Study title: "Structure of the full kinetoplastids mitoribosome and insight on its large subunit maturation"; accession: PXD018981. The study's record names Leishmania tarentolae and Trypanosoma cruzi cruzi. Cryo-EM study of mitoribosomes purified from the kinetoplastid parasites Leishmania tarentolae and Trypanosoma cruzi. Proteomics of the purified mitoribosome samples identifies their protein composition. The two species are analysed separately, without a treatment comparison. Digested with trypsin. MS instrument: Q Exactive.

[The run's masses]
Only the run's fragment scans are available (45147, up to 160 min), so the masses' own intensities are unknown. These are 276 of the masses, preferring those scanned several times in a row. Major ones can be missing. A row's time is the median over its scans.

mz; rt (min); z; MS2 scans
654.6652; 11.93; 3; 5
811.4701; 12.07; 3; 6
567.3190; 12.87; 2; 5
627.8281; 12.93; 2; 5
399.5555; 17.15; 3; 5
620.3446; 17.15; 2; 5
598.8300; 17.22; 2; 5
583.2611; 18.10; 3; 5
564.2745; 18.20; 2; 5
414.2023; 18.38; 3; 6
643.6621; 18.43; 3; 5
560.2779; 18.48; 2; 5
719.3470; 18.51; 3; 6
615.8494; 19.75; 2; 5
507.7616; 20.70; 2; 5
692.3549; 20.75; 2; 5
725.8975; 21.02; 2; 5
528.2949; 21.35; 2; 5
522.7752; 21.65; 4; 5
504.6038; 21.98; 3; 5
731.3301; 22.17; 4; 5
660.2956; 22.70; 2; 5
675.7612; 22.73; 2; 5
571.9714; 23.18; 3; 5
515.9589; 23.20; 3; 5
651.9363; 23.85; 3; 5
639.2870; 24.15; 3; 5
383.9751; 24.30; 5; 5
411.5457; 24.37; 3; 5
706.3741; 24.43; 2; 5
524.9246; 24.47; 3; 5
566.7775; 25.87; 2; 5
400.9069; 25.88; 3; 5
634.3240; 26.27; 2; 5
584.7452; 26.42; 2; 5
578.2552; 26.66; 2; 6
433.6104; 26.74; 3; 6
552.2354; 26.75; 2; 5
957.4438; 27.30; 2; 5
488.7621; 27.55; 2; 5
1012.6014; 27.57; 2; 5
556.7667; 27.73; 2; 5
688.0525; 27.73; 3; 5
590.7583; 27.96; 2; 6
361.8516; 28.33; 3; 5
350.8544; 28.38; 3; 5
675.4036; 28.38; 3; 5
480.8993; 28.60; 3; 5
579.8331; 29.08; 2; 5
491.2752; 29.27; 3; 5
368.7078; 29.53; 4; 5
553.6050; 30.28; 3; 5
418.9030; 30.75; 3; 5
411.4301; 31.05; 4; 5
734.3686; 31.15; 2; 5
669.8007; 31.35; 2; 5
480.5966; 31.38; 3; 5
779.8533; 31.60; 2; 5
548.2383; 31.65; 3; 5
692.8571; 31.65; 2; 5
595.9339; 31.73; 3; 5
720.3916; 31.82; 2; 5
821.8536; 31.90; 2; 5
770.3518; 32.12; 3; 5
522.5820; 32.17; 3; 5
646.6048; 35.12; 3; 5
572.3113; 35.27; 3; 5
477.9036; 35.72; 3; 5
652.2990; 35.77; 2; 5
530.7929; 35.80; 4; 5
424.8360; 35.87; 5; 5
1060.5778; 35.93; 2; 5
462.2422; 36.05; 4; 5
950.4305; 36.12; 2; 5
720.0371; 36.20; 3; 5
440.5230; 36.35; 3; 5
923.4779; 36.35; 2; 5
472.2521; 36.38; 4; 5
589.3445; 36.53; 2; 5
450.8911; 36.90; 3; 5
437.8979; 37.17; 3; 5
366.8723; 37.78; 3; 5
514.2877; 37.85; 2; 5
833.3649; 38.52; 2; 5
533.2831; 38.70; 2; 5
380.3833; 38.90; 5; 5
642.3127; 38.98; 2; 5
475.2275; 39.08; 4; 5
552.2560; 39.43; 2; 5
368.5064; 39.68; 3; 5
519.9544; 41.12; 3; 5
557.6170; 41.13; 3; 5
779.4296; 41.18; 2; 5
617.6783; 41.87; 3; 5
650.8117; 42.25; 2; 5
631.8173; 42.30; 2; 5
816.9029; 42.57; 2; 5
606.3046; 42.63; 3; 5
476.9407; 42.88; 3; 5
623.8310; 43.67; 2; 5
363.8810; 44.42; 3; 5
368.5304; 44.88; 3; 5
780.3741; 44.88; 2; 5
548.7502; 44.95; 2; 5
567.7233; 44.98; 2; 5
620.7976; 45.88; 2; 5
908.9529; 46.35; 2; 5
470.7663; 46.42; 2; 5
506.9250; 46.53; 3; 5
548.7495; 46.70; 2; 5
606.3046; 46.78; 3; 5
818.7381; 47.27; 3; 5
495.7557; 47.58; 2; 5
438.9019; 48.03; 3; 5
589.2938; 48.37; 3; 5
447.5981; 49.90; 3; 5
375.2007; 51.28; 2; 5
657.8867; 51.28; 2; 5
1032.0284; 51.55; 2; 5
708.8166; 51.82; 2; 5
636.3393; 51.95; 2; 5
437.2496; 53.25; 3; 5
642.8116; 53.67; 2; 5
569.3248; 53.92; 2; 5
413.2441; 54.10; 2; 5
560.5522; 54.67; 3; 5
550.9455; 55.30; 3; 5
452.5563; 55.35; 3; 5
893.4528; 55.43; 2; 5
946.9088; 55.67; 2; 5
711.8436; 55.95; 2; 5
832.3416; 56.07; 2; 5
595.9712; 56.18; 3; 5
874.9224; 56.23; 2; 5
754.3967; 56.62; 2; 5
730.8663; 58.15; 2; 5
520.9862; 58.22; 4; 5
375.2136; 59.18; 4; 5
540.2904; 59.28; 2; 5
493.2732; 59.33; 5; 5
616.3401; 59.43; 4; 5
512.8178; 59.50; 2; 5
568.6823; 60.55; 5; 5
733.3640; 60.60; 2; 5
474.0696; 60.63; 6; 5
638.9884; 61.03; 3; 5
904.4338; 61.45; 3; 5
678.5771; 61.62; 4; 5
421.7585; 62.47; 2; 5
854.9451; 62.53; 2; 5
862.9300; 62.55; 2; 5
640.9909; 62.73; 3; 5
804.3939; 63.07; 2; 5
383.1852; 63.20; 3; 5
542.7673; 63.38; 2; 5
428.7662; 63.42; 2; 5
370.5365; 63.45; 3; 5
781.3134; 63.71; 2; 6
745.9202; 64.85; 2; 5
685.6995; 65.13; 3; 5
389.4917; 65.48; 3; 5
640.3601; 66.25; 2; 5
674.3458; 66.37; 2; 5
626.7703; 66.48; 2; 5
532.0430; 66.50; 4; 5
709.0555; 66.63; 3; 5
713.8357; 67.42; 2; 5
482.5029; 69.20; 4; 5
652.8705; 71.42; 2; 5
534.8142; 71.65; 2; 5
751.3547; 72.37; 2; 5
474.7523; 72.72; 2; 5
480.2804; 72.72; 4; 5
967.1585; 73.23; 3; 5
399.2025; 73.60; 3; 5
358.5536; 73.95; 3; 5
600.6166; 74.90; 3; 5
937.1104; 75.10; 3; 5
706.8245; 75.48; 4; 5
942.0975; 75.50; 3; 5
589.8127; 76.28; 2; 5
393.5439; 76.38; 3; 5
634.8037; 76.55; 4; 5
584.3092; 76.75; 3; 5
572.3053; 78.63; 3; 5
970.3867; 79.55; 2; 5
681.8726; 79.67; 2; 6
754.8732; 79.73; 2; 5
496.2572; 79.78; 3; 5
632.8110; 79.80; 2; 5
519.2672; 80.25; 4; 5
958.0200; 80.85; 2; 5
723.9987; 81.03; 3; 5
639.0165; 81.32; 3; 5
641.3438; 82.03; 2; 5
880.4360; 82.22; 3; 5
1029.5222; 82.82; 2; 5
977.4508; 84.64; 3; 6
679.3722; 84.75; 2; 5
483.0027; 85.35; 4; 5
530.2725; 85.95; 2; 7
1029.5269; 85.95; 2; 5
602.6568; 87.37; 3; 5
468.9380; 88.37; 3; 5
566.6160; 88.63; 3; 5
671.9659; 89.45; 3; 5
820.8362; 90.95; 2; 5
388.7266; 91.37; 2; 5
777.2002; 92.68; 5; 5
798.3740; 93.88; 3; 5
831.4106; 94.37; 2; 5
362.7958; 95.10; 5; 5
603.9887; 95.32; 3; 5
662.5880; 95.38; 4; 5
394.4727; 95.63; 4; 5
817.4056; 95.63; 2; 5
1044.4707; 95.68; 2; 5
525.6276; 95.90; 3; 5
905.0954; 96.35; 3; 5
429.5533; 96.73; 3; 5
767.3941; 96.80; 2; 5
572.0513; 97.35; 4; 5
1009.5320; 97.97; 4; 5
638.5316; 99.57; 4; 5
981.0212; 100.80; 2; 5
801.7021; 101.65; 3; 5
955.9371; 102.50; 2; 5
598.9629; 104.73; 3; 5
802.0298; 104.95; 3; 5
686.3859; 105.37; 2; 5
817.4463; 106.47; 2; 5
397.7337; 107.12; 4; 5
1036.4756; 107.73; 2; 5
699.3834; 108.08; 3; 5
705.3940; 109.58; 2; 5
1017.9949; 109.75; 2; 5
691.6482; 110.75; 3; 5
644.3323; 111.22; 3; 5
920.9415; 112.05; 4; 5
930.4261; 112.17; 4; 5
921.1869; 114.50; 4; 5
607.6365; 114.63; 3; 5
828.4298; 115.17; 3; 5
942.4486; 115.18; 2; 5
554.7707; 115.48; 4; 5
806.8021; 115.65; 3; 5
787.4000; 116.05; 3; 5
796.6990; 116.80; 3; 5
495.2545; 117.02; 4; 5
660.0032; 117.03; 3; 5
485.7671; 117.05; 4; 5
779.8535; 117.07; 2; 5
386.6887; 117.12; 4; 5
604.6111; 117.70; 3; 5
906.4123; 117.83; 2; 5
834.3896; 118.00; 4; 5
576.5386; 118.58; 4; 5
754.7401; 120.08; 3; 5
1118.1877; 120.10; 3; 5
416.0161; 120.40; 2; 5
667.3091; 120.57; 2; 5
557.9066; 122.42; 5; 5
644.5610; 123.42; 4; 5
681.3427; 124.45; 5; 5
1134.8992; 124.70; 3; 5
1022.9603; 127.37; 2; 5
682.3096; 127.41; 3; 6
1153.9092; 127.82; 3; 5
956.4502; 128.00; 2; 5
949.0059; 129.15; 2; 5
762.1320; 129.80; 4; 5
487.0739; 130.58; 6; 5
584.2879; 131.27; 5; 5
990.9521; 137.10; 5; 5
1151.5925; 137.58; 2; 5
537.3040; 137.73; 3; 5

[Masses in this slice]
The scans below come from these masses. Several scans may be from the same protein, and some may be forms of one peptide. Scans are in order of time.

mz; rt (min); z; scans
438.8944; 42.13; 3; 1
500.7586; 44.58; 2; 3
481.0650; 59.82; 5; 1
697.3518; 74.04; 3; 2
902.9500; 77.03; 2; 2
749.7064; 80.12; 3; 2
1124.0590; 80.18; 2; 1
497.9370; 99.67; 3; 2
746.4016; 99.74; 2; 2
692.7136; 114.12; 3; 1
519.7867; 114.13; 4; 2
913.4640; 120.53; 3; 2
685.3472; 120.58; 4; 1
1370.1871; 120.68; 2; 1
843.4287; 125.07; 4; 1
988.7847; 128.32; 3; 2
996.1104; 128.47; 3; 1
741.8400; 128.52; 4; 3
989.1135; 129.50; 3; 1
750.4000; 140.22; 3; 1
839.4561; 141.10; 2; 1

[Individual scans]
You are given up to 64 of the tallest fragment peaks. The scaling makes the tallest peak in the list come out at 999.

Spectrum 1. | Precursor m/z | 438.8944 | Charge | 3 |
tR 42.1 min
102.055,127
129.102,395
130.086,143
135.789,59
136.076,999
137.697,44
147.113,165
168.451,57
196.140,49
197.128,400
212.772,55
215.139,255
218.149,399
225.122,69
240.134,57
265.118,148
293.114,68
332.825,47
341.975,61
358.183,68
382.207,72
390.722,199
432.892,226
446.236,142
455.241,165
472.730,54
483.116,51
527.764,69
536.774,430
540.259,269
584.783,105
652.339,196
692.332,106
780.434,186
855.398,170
What each peak is: 147.113 = y1, 218.149 = y2, 652.339 = y5, 780.434 = y6, 390.722 = y6^2+, 455.241 = y7^2+, 536.774 = y8^2+, 358.183 = y8^3+, 584.783 = b9^2+, 129.102 = y1-H2O, 130.086 = y1-NH3, 382.207 = y6-NH3^2+, 446.236 = y7-H2O^2+, 527.764 = y8-H2O^2+, 225.122 = b2-H2O, 540.259 = b8-H2O^2+, 102.055 = a1, 215.139 = a2, 432.892 = parent-H2O^3+, 265.118 = internal-YE-CO, 293.114 = internal-YE, 136.076 = imm(Y)
Best candidate: ELYEKYRDAK (very high, 99%)
Source protein: Uncharacterized protein (Tc00.1047053511445.130, Q4DIY1, Trypanosoma cruzi)

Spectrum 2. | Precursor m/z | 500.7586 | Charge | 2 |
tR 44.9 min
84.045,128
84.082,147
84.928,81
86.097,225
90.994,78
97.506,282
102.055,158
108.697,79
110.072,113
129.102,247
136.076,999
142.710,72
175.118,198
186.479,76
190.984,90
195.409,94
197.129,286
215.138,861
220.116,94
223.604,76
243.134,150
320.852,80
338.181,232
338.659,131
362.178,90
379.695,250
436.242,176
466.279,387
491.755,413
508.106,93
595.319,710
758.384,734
Against scan 1, the neutral mass is about 314.16 Da lighter. Shifted by that mass, divided by the ion's charge: scan 1's y5 to 338.181 (y2 here), y6 to 466.279 (y3 here), y8^2+ to 379.695 (y5^2+ here).
What each peak is: 175.118 = y1, 338.181 = y2, 466.279 = y3, 595.319 = y4, 758.384 = y5, 379.695 = y5^2+, 436.242 = y6^2+, 243.134 = b2, 102.055 = a1, 215.138 = a2, 491.755 = parent-H2O^2+, 84.045 = imm(E-H2O), 84.082 = imm(K-NH3), 86.097 = imm(L/I), 136.076 = imm(Y)
Best candidate: ELYEKYR (very high, 99%)
Source protein: Uncharacterized protein (Tc00.1047053511445.130, Q4DIY1, Trypanosoma cruzi)

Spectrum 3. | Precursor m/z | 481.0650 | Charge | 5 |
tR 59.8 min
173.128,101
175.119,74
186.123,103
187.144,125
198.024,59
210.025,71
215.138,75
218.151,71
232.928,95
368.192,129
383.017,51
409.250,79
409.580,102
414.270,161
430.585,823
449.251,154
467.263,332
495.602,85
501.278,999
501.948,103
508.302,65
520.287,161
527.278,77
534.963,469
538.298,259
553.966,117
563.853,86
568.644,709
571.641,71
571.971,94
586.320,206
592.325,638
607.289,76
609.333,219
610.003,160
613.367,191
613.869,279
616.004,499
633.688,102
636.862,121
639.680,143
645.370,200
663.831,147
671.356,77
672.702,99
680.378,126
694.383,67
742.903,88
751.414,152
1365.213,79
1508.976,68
What each peak is: no assignments
Best candidate: no reliable match

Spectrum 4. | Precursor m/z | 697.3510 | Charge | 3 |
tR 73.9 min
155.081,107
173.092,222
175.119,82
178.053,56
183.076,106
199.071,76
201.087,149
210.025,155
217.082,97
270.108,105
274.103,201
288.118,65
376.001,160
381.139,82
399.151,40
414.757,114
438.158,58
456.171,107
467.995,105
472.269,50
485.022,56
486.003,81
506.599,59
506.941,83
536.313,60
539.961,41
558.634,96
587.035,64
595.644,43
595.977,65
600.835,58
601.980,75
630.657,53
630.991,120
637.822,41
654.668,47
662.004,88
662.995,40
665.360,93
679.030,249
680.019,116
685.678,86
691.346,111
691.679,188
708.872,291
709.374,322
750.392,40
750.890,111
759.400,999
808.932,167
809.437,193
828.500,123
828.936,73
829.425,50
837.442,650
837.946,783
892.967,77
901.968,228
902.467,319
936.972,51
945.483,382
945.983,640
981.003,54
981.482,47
What each peak is: 175.119 = y1, 828.500 = y7, 414.757 = y7^2+, 472.269 = y8^2+, 536.313 = y9^2+, 600.835 = y10^2+, 665.360 = y11^2+, 708.872 = y12^2+, 759.400 = y13^2+, 808.932 = y14^2+, 837.442 = y15^2+, 901.968 = y16^2+, 945.483 = y17^2+, 630.657 = y17^3+, 981.003 = y18^2+, 201.087 = b2, 288.118 = b3, 750.392 = y13-H2O^2+, 750.890 = y13-NH3^2+, 828.936 = y15-NH3^2+, 892.967 = y16-H2O^2+, 936.972 = y17-NH3^2+, 183.076 = b2-H2O, 270.108 = b3-H2O, 399.151 = b4-H2O, 456.171 = b5-H2O, 173.092 = a2, 691.346 = parent-H2O^3+, 691.679 = parent-NH3^3+, 199.071 = internal-SE-H2O, 217.082 = internal-SE, 274.103 = internal-SEG, 709.374 = y12^2+ 13C, 809.437 = y14^2+ 13C, 837.946 = y15^2+ 13C, 902.467 = y16^2+ 13C, 945.983 = y17^2+ 13C
Best candidate: EASEGVTSEEKDAALLRER (very high, 99%)
Source protein: a variant or close relative of Enoyl-CoA hydratase/isomerase domain-containing protein (C3747_85g224, A0A2V2WJM7, Trypanosoma cruzi)

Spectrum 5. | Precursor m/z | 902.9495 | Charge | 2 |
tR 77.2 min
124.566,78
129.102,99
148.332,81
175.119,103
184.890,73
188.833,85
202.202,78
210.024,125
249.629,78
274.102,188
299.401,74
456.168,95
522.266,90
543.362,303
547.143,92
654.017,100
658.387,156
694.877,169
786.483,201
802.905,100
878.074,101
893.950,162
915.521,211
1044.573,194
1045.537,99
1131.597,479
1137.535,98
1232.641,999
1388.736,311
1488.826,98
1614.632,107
Relative to scan 4, this peptide measures about 285.15 Da lighter. Recurring here: scan 4's y1. Shifted by that mass, divided by the ion's charge: that scan's y7 to 543.362 (y5 here), y15^2+ to 694.877 (y13^2+ here), y17^2+ to 802.905 (y15^2+ here).
What each peak is: 175.119 = y1, 543.362 = y5, 658.387 = y6, 786.483 = y7, 915.521 = y8, 1044.573 = y9, 1131.597 = y10, 1232.641 = y11, 1388.736 = y13, 694.877 = y13^2+, 802.905 = y15^2+, 456.168 = b5-H2O, 893.950 = parent-H2O^2+, 274.102 = internal-SEG
Best candidate: EASEGVTSEEKDAALLR (very high, 99%)
Source protein: a variant or close relative of Enoyl-CoA hydratase/isomerase domain-containing protein (C3747_85g224, A0A2V2WJM7, Trypanosoma cruzi)

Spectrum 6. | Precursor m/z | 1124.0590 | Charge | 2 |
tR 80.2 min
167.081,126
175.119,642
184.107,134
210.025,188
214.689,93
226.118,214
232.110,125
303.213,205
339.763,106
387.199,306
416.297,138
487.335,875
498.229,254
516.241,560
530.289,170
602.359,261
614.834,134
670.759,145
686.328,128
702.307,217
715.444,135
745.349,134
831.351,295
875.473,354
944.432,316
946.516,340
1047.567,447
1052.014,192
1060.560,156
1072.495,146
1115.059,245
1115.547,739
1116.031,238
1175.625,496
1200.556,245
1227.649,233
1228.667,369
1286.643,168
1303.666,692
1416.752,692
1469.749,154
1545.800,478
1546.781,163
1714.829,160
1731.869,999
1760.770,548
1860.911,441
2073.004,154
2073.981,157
What each peak is: 175.119 = y1, 303.213 = y2, 416.297 = y3, 487.335 = y4, 602.359 = y5, 715.444 = y6, 875.473 = y7, 946.516 = y8, 1047.567 = y9, 1175.625 = y10, 1303.666 = y11, 1416.752 = y12, 1545.800 = y13, 1731.869 = y15, 1860.911 = y16, 1052.014 = y18^2+, 387.199 = b4, 516.241 = b5, 702.307 = b7, 831.351 = b8, 944.432 = b9, 1072.495 = b10, 1200.556 = b11, 1760.770 = b16, 2073.004 = b19, 1286.643 = y11-NH3, 1714.829 = y15-NH3, 498.229 = b5-H2O, 1115.059 = parent-H2O^2+, 1115.547 = parent-NH3^2+
Best candidate: SGNKEGEELQQTAC[Carbamidomethyl]LDALKR (very high, 99%)
Source protein: a variant or close relative of Enoyl-CoA hydratase/isomerase domain-containing protein (C3747_85g224, A0A2V2WJM7, Trypanosoma cruzi)

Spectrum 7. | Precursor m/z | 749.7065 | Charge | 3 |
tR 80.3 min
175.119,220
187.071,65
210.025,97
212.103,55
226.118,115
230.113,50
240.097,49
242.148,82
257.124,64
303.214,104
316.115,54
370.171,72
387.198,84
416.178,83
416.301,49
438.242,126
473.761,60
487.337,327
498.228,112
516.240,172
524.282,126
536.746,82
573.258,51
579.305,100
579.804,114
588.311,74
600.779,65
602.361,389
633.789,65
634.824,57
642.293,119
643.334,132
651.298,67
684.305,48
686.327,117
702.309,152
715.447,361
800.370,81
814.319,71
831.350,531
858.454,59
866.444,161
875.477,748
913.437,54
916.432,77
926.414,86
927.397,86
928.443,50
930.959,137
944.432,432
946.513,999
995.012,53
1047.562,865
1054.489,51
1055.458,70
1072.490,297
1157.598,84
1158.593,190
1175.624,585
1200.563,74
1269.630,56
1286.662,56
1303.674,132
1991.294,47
Same neutral mass as scan 6, in a different charge state and at about the same time. Shared peaks include that scan's y4, y5, y6, y7, y8, y9, y10 and y11.
What each peak is: 175.119 = y1, 303.214 = y2, 416.301 = y3, 487.337 = y4, 602.361 = y5, 715.447 = y6, 875.477 = y7, 438.242 = y7^2+, 946.513 = y8, 473.761 = y8^2+, 1047.562 = y9, 524.282 = y9^2+, 1175.624 = y10, 588.311 = y10^2+, 1303.674 = y11, 866.444 = y15^2+, 930.959 = y16^2+, 995.012 = y17^2+, 387.198 = b4, 516.240 = b5, 573.258 = b6, 702.309 = b7, 831.350 = b8, 416.178 = b8^2+, 944.432 = b9, 1072.490 = b10, 536.746 = b10^2+, 1200.563 = b11, 600.779 = b11^2+, 651.298 = b12^2+, 858.454 = y7-NH3, 1157.598 = y10-H2O, 1158.593 = y10-NH3, 579.305 = y10-H2O^2+, 579.804 = y10-NH3^2+, 1286.662 = y11-NH3, 643.334 = y11-H2O^2+, 370.171 = b4-NH3, 498.228 = b5-H2O, 684.305 = b7-H2O, 814.319 = b8-NH3, 926.414 = b9-H2O, 927.397 = b9-NH3, 1054.489 = b10-H2O, 1055.458 = b10-NH3, 642.293 = b12-H2O^2+, 916.432 = a9, 187.071 = internal-EG, 212.103 = internal-QT-H2O, 230.113 = internal-QT, 242.148 = internal-LQ, 257.124 = internal-QQ, 316.115 = internal-EGE
Best candidate: SGNKEGEELQQTAC[Carbamidomethyl]LDALKR (very high, 99%)
Source protein: a variant or close relative of Enoyl-CoA hydratase/isomerase domain-containing protein (C3747_85g224, A0A2V2WJM7, Trypanosoma cruzi)

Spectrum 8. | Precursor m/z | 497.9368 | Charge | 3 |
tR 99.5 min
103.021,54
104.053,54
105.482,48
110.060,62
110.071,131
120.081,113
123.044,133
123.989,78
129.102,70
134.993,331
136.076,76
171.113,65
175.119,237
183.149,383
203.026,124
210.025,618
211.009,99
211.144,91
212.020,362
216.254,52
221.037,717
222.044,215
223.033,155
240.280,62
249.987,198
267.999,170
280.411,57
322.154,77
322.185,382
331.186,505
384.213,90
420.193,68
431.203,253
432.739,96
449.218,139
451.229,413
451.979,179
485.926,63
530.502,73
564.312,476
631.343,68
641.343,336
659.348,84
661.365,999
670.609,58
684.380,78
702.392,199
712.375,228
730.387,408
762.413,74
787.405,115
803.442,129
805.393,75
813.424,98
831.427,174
What each peak is: 175.119 = y1, 322.185 = y2, 451.229 = y3, 564.312 = y4, 661.365 = y5, 331.186 = y5^2+, 762.413 = y6, 449.218 = b3, 659.348 = b5, 730.387 = b6, 831.427 = b7, 431.203 = b3-H2O, 641.343 = b5-H2O, 712.375 = b6-H2O, 813.424 = b7-H2O, 702.392 = a6, 803.442 = a7, 183.149 = internal-PL-CO, 211.144 = internal-PL, 120.081 = imm(F), 136.076 = imm(Y)
Best candidate: EYRPLATPIEFR (very high, 99%)
Source protein: Enoyl-CoA hydratase/isomerase domain-containing protein (C3747_85g224, A0A2V2WJM7, Trypanosoma cruzi)

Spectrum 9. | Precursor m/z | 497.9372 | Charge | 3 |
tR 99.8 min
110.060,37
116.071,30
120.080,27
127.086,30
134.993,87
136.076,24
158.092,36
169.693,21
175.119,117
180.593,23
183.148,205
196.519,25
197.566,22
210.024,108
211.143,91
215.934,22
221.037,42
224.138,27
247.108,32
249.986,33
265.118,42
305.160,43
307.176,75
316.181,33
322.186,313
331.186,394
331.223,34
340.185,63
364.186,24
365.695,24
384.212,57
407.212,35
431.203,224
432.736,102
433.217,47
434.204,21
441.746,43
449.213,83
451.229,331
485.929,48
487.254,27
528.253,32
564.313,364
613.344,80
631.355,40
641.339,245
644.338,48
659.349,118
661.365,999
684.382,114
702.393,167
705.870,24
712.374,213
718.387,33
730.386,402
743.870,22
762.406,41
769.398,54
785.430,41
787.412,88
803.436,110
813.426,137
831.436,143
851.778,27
The same precursor as scan 8 and at about the same time. Recurring here: scan 8's b7, y1, y2, y3, y4, y5, y5^2+ and y6.
What each peak is: 175.119 = y1, 322.186 = y2, 451.229 = y3, 564.313 = y4, 661.365 = y5, 331.186 = y5^2+, 762.406 = y6, 449.213 = b3, 659.349 = b5, 730.386 = b6, 365.695 = b6^2+, 831.436 = b7, 158.092 = y1-NH3, 305.160 = y2-NH3, 433.217 = y3-H2O, 434.204 = y3-NH3, 644.338 = y5-NH3, 431.203 = b3-H2O, 528.253 = b4-H2O, 641.339 = b5-H2O, 712.374 = b6-H2O, 813.426 = b7-H2O, 407.212 = b7-H2O^2+, 265.118 = a2, 631.355 = a5, 702.393 = a6, 803.436 = a7, 183.148 = internal-PL-CO, 211.143 = internal-PL, 340.185 = internal-PIE, 487.254 = internal-PIEF, 120.080 = imm(F), 136.076 = imm(Y)
Best candidate: EYRPLATPIEFR (very high, 99%)
Source protein: Enoyl-CoA hydratase/isomerase domain-containing protein (C3747_85g224, A0A2V2WJM7, Trypanosoma cruzi)

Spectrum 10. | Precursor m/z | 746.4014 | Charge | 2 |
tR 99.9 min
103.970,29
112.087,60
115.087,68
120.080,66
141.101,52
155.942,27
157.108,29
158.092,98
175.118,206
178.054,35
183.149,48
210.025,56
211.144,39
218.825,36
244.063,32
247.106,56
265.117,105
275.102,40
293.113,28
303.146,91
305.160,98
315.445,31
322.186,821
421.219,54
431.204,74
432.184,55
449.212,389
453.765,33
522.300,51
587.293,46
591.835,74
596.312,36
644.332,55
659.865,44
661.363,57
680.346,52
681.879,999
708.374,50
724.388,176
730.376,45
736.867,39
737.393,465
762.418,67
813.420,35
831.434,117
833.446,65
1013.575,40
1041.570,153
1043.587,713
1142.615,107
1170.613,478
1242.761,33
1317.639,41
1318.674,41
The same neutral mass as scan 8, at another charge and at about the same time. Shared peaks include scan 8's b3, b7, y1, y2, y5 and y6.
What each peak is: 175.118 = y1, 322.186 = y2, 661.363 = y5, 762.418 = y6, 833.446 = y7, 1043.587 = y9, 522.300 = y9^2+, 681.879 = y11^2+, 293.113 = b2, 449.212 = b3, 831.434 = b7, 1041.570 = b9, 1170.613 = b10, 157.108 = y1-H2O, 158.092 = y1-NH3, 305.160 = y2-NH3, 644.332 = y5-NH3, 591.835 = y10-NH3^2+, 275.102 = b2-H2O, 431.204 = b3-H2O, 432.184 = b3-NH3, 813.420 = b7-H2O, 265.117 = a2, 421.219 = a3, 1013.575 = a9, 1142.615 = a10, 737.393 = parent-H2O^2+, 183.149 = internal-PL-CO, 211.144 = internal-PL, 112.087 = imm(R-NH3), 120.080 = imm(F)
Best candidate: EYRPLATPIEFR (very high, 99%)
Source protein: Enoyl-CoA hydratase/isomerase domain-containing protein (C3747_85g224, A0A2V2WJM7, Trypanosoma cruzi)

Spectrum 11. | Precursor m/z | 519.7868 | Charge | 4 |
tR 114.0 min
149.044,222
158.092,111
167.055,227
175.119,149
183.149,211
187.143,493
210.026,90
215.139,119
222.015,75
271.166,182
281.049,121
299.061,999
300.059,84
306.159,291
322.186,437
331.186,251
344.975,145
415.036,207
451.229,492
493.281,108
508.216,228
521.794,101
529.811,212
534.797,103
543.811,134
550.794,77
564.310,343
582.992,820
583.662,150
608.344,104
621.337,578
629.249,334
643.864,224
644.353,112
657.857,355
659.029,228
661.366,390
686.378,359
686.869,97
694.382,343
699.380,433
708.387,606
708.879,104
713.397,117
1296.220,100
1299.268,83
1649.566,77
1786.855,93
Against scan 9, the neutral mass is about 584.33 Da heavier. Recurring here: scan 9's y1, y2, y3, y4, y5 and y5^2+. Moved by the same mass, divided by the ion's charge: that scan's b6^2+ to 657.857 (b11^2+ here).
What each peak is: 175.119 = y1, 322.186 = y2, 451.229 = y3, 564.310 = y4, 661.366 = y5, 331.186 = y5^2+, 582.992 = y14^3+, 621.337 = y15^3+, 659.029 = y16^3+, 215.139 = b2, 657.857 = b11^2+, 708.387 = b12^2+, 158.092 = y1-NH3, 699.380 = b12-H2O^2+, 187.143 = a2
Best candidate: TLDVREYRPLATPIEFR (very high, 99%)
Source protein: Enoyl-CoA hydratase/isomerase domain-containing protein (C3747_85g224, A0A2V2WJM7, Trypanosoma cruzi)

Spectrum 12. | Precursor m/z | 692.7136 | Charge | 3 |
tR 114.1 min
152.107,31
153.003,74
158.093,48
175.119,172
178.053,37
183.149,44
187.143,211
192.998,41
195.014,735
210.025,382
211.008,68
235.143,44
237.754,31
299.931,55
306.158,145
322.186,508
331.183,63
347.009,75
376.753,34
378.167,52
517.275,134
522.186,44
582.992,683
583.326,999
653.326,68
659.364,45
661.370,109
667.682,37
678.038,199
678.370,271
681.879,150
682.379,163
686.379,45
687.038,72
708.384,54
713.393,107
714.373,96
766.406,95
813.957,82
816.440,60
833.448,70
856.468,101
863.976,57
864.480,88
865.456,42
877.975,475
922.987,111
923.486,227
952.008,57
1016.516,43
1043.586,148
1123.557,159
Same neutral mass as scan 11, at another charge and at about the same time. Shared peaks include scan 11's b12^2+, y1, y2, y5, y5^2+ and y14^3+.
What each peak is: 175.119 = y1, 322.186 = y2, 661.370 = y5, 331.183 = y5^2+, 833.448 = y7, 1043.586 = y9, 681.879 = y11^2+, 582.992 = y14^3+, 714.373 = b6, 517.275 = b8^2+, 708.384 = b12^2+, 877.975 = b15^2+, 158.093 = y1-NH3, 922.987 = y15-NH3^2+, 1016.516 = b8-NH3, 187.143 = a2, 686.379 = a6, 687.038 = parent-NH3^3+, 583.326 = y14^3+ 13C, 682.379 = y11^2+ 13C, 923.486 = y15-NH3^2+ 13C
Best candidate: TLDVREYRPLATPIEFR (high, 90%)
Source protein: Enoyl-CoA hydratase/isomerase domain-containing protein (C3747_85g224, A0A2V2WJM7, Trypanosoma cruzi)

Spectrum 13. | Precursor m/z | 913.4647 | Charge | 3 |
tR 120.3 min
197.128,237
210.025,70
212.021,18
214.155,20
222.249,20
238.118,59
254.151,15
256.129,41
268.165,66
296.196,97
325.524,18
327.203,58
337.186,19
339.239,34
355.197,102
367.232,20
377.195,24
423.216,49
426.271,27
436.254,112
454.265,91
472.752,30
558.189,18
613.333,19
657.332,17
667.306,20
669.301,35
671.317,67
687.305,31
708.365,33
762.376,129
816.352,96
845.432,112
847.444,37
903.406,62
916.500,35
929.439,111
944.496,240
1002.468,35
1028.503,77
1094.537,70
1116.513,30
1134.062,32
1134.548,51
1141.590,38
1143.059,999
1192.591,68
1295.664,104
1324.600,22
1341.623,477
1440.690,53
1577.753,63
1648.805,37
What each peak is: 377.195 = y3, 669.301 = y5, 903.406 = y7, 1002.468 = y8, 1116.513 = y9, 1341.623 = y11, 671.317 = y11^2+, 1440.690 = y12, 1577.753 = y13, 1094.537 = y19^2+, 1143.059 = y20^2+, 1192.591 = y21^2+, 256.129 = b3, 355.197 = b4, 454.265 = b5, 1324.600 = y11-NH3, 1134.062 = y20-H2O^2+, 1134.548 = y20-NH3^2+, 238.118 = b3-H2O, 337.186 = b4-H2O, 436.254 = b5-H2O, 327.203 = a4, 426.271 = a5, 197.128 = internal-PV, 296.196 = internal-PVV
Best candidate: GTPVVPPLQSNAHVPQNVSFYEMAR (very high, 99%)
Source protein: a variant or close relative of Enoyl-CoA hydratase/isomerase domain-containing protein (C3747_85g224, A0A2V2WJM7, Trypanosoma cruzi)

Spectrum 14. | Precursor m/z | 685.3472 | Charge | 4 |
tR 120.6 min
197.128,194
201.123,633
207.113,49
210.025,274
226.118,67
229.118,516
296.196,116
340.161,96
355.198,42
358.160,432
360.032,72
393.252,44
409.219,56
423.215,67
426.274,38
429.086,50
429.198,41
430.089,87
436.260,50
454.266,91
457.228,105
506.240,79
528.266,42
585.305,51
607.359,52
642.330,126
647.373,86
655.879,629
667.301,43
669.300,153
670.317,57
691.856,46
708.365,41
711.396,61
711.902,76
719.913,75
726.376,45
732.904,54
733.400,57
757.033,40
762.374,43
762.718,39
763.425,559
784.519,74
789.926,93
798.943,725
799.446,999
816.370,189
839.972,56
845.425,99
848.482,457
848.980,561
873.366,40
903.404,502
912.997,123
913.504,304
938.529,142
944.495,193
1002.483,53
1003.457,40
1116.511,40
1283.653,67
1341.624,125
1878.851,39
Same neutral mass as scan 13, at another charge and at about the same time. Recurring here: scan 13's b4, b5, y5, y7, y8, y9 and y11.
What each peak is: 506.240 = y4, 669.300 = y5, 816.370 = y6, 903.404 = y7, 1002.483 = y8, 1116.511 = y9, 1341.624 = y11, 762.374 = y20^3+, 355.198 = b4, 454.266 = b5, 436.260 = b5-H2O, 426.274 = a5
Best candidate: GTPVVPPLQSNAHVPQNVSFYEMAR (high, 90%)
Source protein: a variant or close relative of Enoyl-CoA hydratase/isomerase domain-containing protein (C3747_85g224, A0A2V2WJM7, Trypanosoma cruzi)
Likely interfering peptide: DLEVASQPQVSDVLAVARR, 3+, precursor 685.04. Ions: 229.118 = b2, 358.160 = b3, 457.228 = b4, 528.266 = b5, 784.519 = y7

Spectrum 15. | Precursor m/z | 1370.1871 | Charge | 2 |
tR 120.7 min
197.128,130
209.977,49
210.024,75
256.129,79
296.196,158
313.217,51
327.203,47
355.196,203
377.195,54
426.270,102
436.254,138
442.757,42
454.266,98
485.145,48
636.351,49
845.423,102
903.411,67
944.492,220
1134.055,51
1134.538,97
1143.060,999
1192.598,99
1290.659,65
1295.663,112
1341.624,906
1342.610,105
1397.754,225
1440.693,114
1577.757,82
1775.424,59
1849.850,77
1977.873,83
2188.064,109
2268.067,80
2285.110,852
What each peak is: 377.195 = y3, 903.411 = y7, 1341.624 = y11, 1440.693 = y12, 1577.757 = y13, 1849.850 = y16, 2188.064 = y19, 2285.110 = y20, 1143.060 = y20^2+, 1192.598 = y21^2+, 1290.659 = y23^2+, 256.129 = b3, 355.196 = b4, 454.266 = b5, 1397.754 = b14, 2268.067 = y20-NH3, 1134.055 = y20-H2O^2+, 1134.538 = y20-NH3^2+, 436.254 = b5-H2O, 327.203 = a4, 426.270 = a5, 197.128 = internal-PV, 296.196 = internal-PVV
Best candidate: GTPVVPPLQSNAHVPQNVSFYEMAR via the M+1 peak (high, 90%)
Source protein: a variant or close relative of Enoyl-CoA hydratase/isomerase domain-containing protein (C3747_85g224, A0A2V2WJM7, Trypanosoma cruzi)

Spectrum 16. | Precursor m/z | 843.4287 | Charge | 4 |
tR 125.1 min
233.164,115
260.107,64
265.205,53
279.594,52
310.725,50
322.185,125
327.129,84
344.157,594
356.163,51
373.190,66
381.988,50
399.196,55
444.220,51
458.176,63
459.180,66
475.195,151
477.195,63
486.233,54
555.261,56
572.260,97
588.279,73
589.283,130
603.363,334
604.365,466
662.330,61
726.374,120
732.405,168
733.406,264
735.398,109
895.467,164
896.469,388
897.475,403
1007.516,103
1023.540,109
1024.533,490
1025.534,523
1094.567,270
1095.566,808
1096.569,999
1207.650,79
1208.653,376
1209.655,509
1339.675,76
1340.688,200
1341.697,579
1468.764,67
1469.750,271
What each peak is: no assignments
Best candidate: unknown

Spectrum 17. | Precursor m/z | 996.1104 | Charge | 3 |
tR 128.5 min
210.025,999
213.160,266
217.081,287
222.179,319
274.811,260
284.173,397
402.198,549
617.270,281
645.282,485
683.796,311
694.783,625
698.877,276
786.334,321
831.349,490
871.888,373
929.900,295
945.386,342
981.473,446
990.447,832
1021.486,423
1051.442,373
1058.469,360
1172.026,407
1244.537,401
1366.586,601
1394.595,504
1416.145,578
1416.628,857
What each peak is: no assignments
Best candidate: not identified

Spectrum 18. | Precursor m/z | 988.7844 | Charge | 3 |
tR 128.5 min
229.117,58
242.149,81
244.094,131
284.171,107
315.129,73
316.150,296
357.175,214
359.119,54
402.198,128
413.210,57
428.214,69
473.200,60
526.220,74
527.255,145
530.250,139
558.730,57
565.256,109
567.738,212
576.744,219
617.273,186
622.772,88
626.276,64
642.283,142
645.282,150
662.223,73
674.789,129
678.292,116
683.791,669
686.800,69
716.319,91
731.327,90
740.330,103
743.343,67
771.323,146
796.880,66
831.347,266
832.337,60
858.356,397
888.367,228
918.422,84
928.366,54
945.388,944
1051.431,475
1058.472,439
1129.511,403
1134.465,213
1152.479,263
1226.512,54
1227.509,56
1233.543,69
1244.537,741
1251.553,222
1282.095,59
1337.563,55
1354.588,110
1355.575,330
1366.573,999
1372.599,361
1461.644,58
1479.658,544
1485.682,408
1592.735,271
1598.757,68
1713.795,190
What each peak is: 284.171 = y2, 413.210 = y3, 527.255 = y4, 642.283 = y5, 771.323 = y6, 858.356 = y7, 945.388 = y8, 473.200 = y8^2+, 1058.472 = y9, 1129.511 = y10, 565.256 = y10^2+, 1244.537 = y11, 622.772 = y11^2+, 1372.599 = y12, 686.800 = y12^2+, 1485.682 = y13, 743.343 = y13^2+, 1598.757 = y14, 1713.795 = y15, 402.198 = b4, 530.250 = b6, 645.282 = b7, 716.319 = b8, 831.347 = b9, 888.367 = b10, 1051.431 = b11, 526.220 = b11^2+, 1152.479 = b12, 576.744 = b12^2+, 1251.553 = b13, 626.276 = b13^2+, 1366.573 = b14, 683.791 = b14^2+, 1479.658 = b15, 740.330 = b15^2+, 1592.735 = b16, 796.880 = b16^2+, 918.422 = b18^2+, 928.366 = y8-NH3, 1227.509 = y11-NH3, 1354.588 = y12-H2O, 1355.575 = y12-NH3, 678.292 = y12-NH3^2+, 1134.465 = b12-H2O, 567.738 = b12-H2O^2+, 1233.543 = b13-H2O, 617.273 = b13-H2O^2+, 674.789 = b14-H2O^2+, 1461.644 = b15-H2O, 731.327 = b15-H2O^2+, 229.117 = internal-DI, 242.149 = internal-LQ, 244.094 = internal-QD, 315.129 = internal-QDA, 316.150 = internal-TVD, 357.175 = internal-LQD, 359.119 = internal-EDN, 428.214 = internal-LQDA
Best candidate: KASDGADADGYTVDILQDALSSEDNEKH (very high, 99%)
Source protein: Uncharacterized protein (Tc00.1047053511445.130, Q4DIY1, Trypanosoma cruzi)

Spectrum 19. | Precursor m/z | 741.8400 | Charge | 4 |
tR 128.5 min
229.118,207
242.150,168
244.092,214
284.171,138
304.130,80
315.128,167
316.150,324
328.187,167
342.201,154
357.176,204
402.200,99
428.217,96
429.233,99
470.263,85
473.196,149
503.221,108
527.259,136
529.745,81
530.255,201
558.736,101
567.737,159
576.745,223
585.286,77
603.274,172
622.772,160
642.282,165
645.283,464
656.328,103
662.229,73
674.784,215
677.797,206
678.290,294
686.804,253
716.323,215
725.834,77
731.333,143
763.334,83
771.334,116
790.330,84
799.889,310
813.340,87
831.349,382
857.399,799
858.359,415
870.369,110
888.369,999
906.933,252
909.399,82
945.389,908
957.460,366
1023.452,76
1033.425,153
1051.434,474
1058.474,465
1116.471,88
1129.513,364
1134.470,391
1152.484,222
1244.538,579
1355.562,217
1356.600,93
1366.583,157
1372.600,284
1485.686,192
Same neutral mass as scan 18, at another charge and at about the same time. Recurring here: scan 18's y8^2+, y9, y10, y11, y11^2+, y12, y12^2+ and y13.
What each peak is: 284.171 = y2, 527.259 = y4, 642.282 = y5, 771.334 = y6, 858.359 = y7, 945.389 = y8, 473.196 = y8^2+, 1058.474 = y9, 529.745 = y9^2+, 1129.513 = y10, 1244.538 = y11, 622.772 = y11^2+, 1372.600 = y12, 686.804 = y12^2+, 1485.686 = y13, 799.889 = y14^2+, 857.399 = y15^2+, 906.933 = y16^2+, 957.460 = y17^2+, 402.200 = b4, 530.255 = b6, 645.283 = b7, 716.323 = b8, 831.349 = b9, 888.369 = b10, 1051.434 = b11, 1152.484 = b12, 576.745 = b12^2+, 1366.583 = b14, 1355.562 = y12-NH3, 677.797 = y12-H2O^2+, 678.290 = y12-NH3^2+, 813.340 = b9-H2O, 870.369 = b10-H2O, 1033.425 = b11-H2O, 1134.470 = b12-H2O, 567.737 = b12-H2O^2+, 674.784 = b14-H2O^2+, 731.333 = b15-H2O^2+, 229.118 = internal-DI, 242.150 = internal-LQ, 244.092 = internal-QD, 315.128 = internal-QDA, 316.150 = internal-TVD, 328.187 = internal-VDI, 342.201 = internal-DIL, 357.176 = internal-LQD, 428.217 = internal-LQDA, 429.233 = internal-TVDI, 470.263 = internal-DILQ
Best candidate: KASDGADADGYTVDILQDALSSEDNEKH (very high, 99%)
Source protein: Uncharacterized protein (Tc00.1047053511445.130, Q4DIY1, Trypanosoma cruzi)

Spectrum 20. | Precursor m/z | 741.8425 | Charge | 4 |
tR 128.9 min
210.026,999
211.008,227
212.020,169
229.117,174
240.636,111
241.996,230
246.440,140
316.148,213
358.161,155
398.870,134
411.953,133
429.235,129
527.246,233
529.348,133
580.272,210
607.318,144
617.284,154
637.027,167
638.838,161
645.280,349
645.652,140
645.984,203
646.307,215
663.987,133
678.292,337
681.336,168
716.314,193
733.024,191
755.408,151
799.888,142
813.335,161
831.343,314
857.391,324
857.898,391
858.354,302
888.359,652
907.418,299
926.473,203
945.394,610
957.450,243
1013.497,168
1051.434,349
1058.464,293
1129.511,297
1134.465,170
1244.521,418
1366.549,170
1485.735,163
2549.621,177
The same neutral mass as scan 18, at another charge and at about the same time. Shared peaks include that scan's b11, b14, y4, y7, y8, y9, y10 and y11.
What each peak is: 527.246 = y4, 858.354 = y7, 945.394 = y8, 1058.464 = y9, 1129.511 = y10, 1244.521 = y11, 799.888 = y14^2+, 857.391 = y15^2+, 957.450 = y17^2+, 645.280 = b7, 716.314 = b8, 831.343 = b9, 888.359 = b10, 1051.434 = b11, 1366.549 = b14, 678.292 = y12-NH3^2+, 813.335 = b9-H2O, 1134.465 = b12-H2O, 617.284 = b13-H2O^2+, 229.117 = internal-DI, 316.148 = internal-TVD, 857.898 = y15^2+ 13C
Best candidate: KASDGADADGYTVDILQDALSSEDNEKH (high, 90%)
Source protein: Uncharacterized protein (Tc00.1047053511445.130, Q4DIY1, Trypanosoma cruzi)

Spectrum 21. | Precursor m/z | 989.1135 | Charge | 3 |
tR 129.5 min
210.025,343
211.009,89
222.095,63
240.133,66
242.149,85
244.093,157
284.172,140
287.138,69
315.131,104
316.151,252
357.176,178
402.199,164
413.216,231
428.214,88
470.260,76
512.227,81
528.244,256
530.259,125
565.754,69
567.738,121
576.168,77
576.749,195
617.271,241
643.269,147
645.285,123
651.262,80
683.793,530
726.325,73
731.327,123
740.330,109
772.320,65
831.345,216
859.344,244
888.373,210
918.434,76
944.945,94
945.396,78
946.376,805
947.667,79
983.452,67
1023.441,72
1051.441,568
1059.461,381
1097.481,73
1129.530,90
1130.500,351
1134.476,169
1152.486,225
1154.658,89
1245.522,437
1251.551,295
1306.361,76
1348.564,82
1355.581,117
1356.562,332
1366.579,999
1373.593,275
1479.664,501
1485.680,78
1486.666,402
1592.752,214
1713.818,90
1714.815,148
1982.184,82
Against scan 20, the neutral mass is about 0.98 Da heavier. Recurring here: scan 20's b7, b9, b10, b11 and b14. Moved by the same mass: scan 20's y7 to 859.344, y8 to 946.376, y9 to 1059.461, y10 to 1130.500, y11 to 1245.522.
What each peak is: 284.172 = y2, 413.216 = y3, 528.244 = y4, 643.269 = y5, 772.320 = y6, 859.344 = y7, 946.376 = y8, 1059.461 = y9, 1130.500 = y10, 565.754 = y10^2+, 1245.522 = y11, 1373.593 = y12, 1486.666 = y13, 402.199 = b4, 530.259 = b6, 645.285 = b7, 831.345 = b9, 888.373 = b10, 1051.441 = b11, 1152.486 = b12, 576.749 = b12^2+, 1251.551 = b13, 1366.579 = b14, 683.793 = b14^2+, 1479.664 = b15, 740.330 = b15^2+, 1592.752 = b16, 1355.581 = y12-H2O, 1356.562 = y12-NH3, 1134.476 = b12-H2O, 567.738 = b12-H2O^2+, 617.271 = b13-H2O^2+, 1348.564 = b14-H2O, 731.327 = b15-H2O^2+, 1023.441 = a11, 242.149 = internal-LQ, 244.093 = internal-QD, 315.131 = internal-QDA, 316.151 = internal-TVD, 357.176 = internal-LQD, 428.214 = internal-LQDA, 470.260 = internal-DILQ
Best candidate: KASDGADADGYTVDILQDALSSEDN[Deamidated]EKH (high, 95%)
Source protein: Uncharacterized protein (Tc00.1047053511445.130, Q4DIY1, Trypanosoma cruzi)

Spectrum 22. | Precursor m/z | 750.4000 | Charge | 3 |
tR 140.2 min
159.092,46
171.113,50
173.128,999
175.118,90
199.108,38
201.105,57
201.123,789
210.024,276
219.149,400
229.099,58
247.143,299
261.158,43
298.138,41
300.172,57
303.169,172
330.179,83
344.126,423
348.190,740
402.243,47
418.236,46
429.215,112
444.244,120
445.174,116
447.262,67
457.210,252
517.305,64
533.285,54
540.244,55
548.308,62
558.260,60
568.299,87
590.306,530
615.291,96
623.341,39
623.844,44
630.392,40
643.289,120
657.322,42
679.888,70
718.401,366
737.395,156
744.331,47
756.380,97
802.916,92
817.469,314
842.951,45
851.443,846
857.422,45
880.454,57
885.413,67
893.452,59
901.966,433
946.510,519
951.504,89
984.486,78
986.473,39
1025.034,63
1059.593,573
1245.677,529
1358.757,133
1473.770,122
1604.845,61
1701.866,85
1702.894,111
What each peak is: 175.118 = y1, 402.243 = y3, 533.285 = y4, 590.306 = y5, 718.401 = y6, 817.469 = y7, 946.510 = y8, 1059.593 = y9, 1245.677 = y10, 623.341 = y10^2+, 1358.757 = y11, 679.888 = y11^2+, 737.395 = y12^2+, 802.916 = y13^2+, 1701.866 = y14, 851.443 = y14^2+, 901.966 = y15^2+, 951.504 = y16^2+, 1025.034 = y17^2+, 201.123 = b2, 348.190 = b3, 447.262 = b4, 548.308 = b5, 893.452 = y15-NH3^2+, 330.179 = b3-H2O, 173.128 = a2, 171.113 = internal-TP-CO, 199.108 = internal-TP, 201.105 = internal-PM-CO, 219.149 = internal-FV-CO, 229.099 = internal-PM, 247.143 = internal-FV, 261.158 = internal-LF, 300.172 = internal-LW, 344.126 = internal-PMD, 429.215 = internal-WLE, 445.174 = internal-TPMD, 457.210 = internal-PMDL, 643.289 = internal-PMDLW, 159.092 = imm(W), 623.844 = y10^2+ 13C
Best candidate: SLFVTPMDLWLEVKGMQVR (very high, 99%)
Source protein: Uncharacterized protein (Tc00.1047053511445.130, Q4DIY1, Trypanosoma cruzi)

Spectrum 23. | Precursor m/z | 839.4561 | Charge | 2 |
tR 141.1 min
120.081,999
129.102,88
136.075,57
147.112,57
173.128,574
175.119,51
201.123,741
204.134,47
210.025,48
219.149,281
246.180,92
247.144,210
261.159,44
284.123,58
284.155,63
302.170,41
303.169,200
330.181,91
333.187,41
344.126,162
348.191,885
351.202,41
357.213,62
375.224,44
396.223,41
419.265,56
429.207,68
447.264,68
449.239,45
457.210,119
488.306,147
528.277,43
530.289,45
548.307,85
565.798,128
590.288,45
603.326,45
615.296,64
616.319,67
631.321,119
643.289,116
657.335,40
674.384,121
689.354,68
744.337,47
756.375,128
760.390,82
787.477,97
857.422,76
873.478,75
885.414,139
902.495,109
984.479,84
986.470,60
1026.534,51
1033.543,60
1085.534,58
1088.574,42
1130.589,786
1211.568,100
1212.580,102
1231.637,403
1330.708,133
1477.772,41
Against scan 22, this peptide measures about 571.28 Da lighter. Recurring here: that scan's b2, b3, b4 and b5. Shifted by that mass: that scan's y8 to 375.224 (y3 here), y9 to 488.306 (y4 here), y10 to 674.384 (y5 here), y11 to 787.477 (y6 here), y14 to 1130.589 (y9 here).
What each peak is: 147.112 = y1, 246.180 = y2, 375.224 = y3, 488.306 = y4, 674.384 = y5, 787.477 = y6, 902.495 = y7, 1033.543 = y8, 1130.589 = y9, 565.798 = y9^2+, 1231.637 = y10, 616.319 = y10^2+, 1330.708 = y11, 1477.772 = y12, 201.123 = b2, 348.191 = b3, 447.264 = b4, 548.307 = b5, 129.102 = y1-H2O, 357.213 = y3-H2O, 657.335 = y11-NH3^2+, 330.181 = b3-H2O, 173.128 = a2, 419.265 = a4, 219.149 = internal-FV-CO, 247.144 = internal-FV, 261.159 = internal-LF, 344.126 = internal-PMD, 457.210 = internal-PMDL, 528.277 = internal-DLWL, 643.289 = internal-PMDLW, 756.375 = internal-PMDLWL, 120.081 = imm(F)
Best candidate: SLFVTPMDLWLEVK (high, 90%)
Source protein: Uncharacterized protein (Tc00.1047053511445.130, Q4DIY1, Trypanosoma cruzi)

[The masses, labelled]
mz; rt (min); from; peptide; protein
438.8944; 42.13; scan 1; ELYEKYRDAK; Uncharacterized protein (Q4DIY1)
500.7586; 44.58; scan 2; ELYEKYR; Uncharacterized protein (Q4DIY1)
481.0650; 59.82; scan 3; unknown; -
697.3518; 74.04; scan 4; EASEGVTSEEKDAALLRER; a variant or close relative of Enoyl-CoA hydratase/isomerase domain-containing protein (A0A2V2WJM7)
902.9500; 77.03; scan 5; EASEGVTSEEKDAALLR; a variant or close relative of Enoyl-CoA hydratase/isomerase domain-containing protein (A0A2V2WJM7)
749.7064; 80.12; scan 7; SGNKEGEELQQTAC[Carbamidomethyl]LDALKR; a variant or close relative of Enoyl-CoA hydratase/isomerase domain-containing protein (A0A2V2WJM7)
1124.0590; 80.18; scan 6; SGNKEGEELQQTAC[Carbamidomethyl]LDALKR; a variant or close relative of Enoyl-CoA hydratase/isomerase domain-containing protein (A0A2V2WJM7)
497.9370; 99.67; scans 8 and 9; EYRPLATPIEFR; Enoyl-CoA hydratase/isomerase domain-containing protein (A0A2V2WJM7)
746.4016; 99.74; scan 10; EYRPLATPIEFR; Enoyl-CoA hydratase/isomerase domain-containing protein (A0A2V2WJM7)
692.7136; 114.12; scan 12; TLDVREYRPLATPIEFR; Enoyl-CoA hydratase/isomerase domain-containing protein (A0A2V2WJM7)
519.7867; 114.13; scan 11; TLDVREYRPLATPIEFR; Enoyl-CoA hydratase/isomerase domain-containing protein (A0A2V2WJM7)
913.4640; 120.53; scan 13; GTPVVPPLQSNAHVPQNVSFYEMAR; a variant or close relative of Enoyl-CoA hydratase/isomerase domain-containing protein (A0A2V2WJM7)
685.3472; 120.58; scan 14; GTPVVPPLQSNAHVPQNVSFYEMAR; a variant or close relative of Enoyl-CoA hydratase/isomerase domain-containing protein (A0A2V2WJM7)
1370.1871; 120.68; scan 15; GTPVVPPLQSNAHVPQNVSFYEMAR via the M+1 peak; a variant or close relative of Enoyl-CoA hydratase/isomerase domain-containing protein (A0A2V2WJM7)
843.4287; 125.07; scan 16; unknown; -
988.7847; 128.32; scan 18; KASDGADADGYTVDILQDALSSEDNEKH; Uncharacterized protein (Q4DIY1)
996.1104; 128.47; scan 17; unknown; -
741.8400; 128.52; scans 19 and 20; KASDGADADGYTVDILQDALSSEDNEKH; Uncharacterized protein (Q4DIY1)
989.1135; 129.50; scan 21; KASDGADADGYTVDILQDALSSEDN[Deamidated]EKH; Uncharacterized protein (Q4DIY1)
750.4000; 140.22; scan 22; SLFVTPMDLWLEVKGMQVR; Uncharacterized protein (Q4DIY1)
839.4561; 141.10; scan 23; SLFVTPMDLWLEVK; Uncharacterized protein (Q4DIY1)

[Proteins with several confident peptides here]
- Scans 1, 2, 18, 19, 20, 21, 22 and 23: 5 peptides of Uncharacterized protein (Tc00.1047053511445.130, Q4DIY1, Trypanosoma cruzi). These scans cover residues 816-825 and 828-874 of its 874 residues.
- Scans 4, 5, 6, 7, 8, 9, 10, 11, 12, 13, 14 and 15: 6 peptides of Enoyl-CoA hydratase/isomerase domain-containing protein (C3747_85g224, A0A2V2WJM7, Trypanosoma cruzi) or of its close relatives.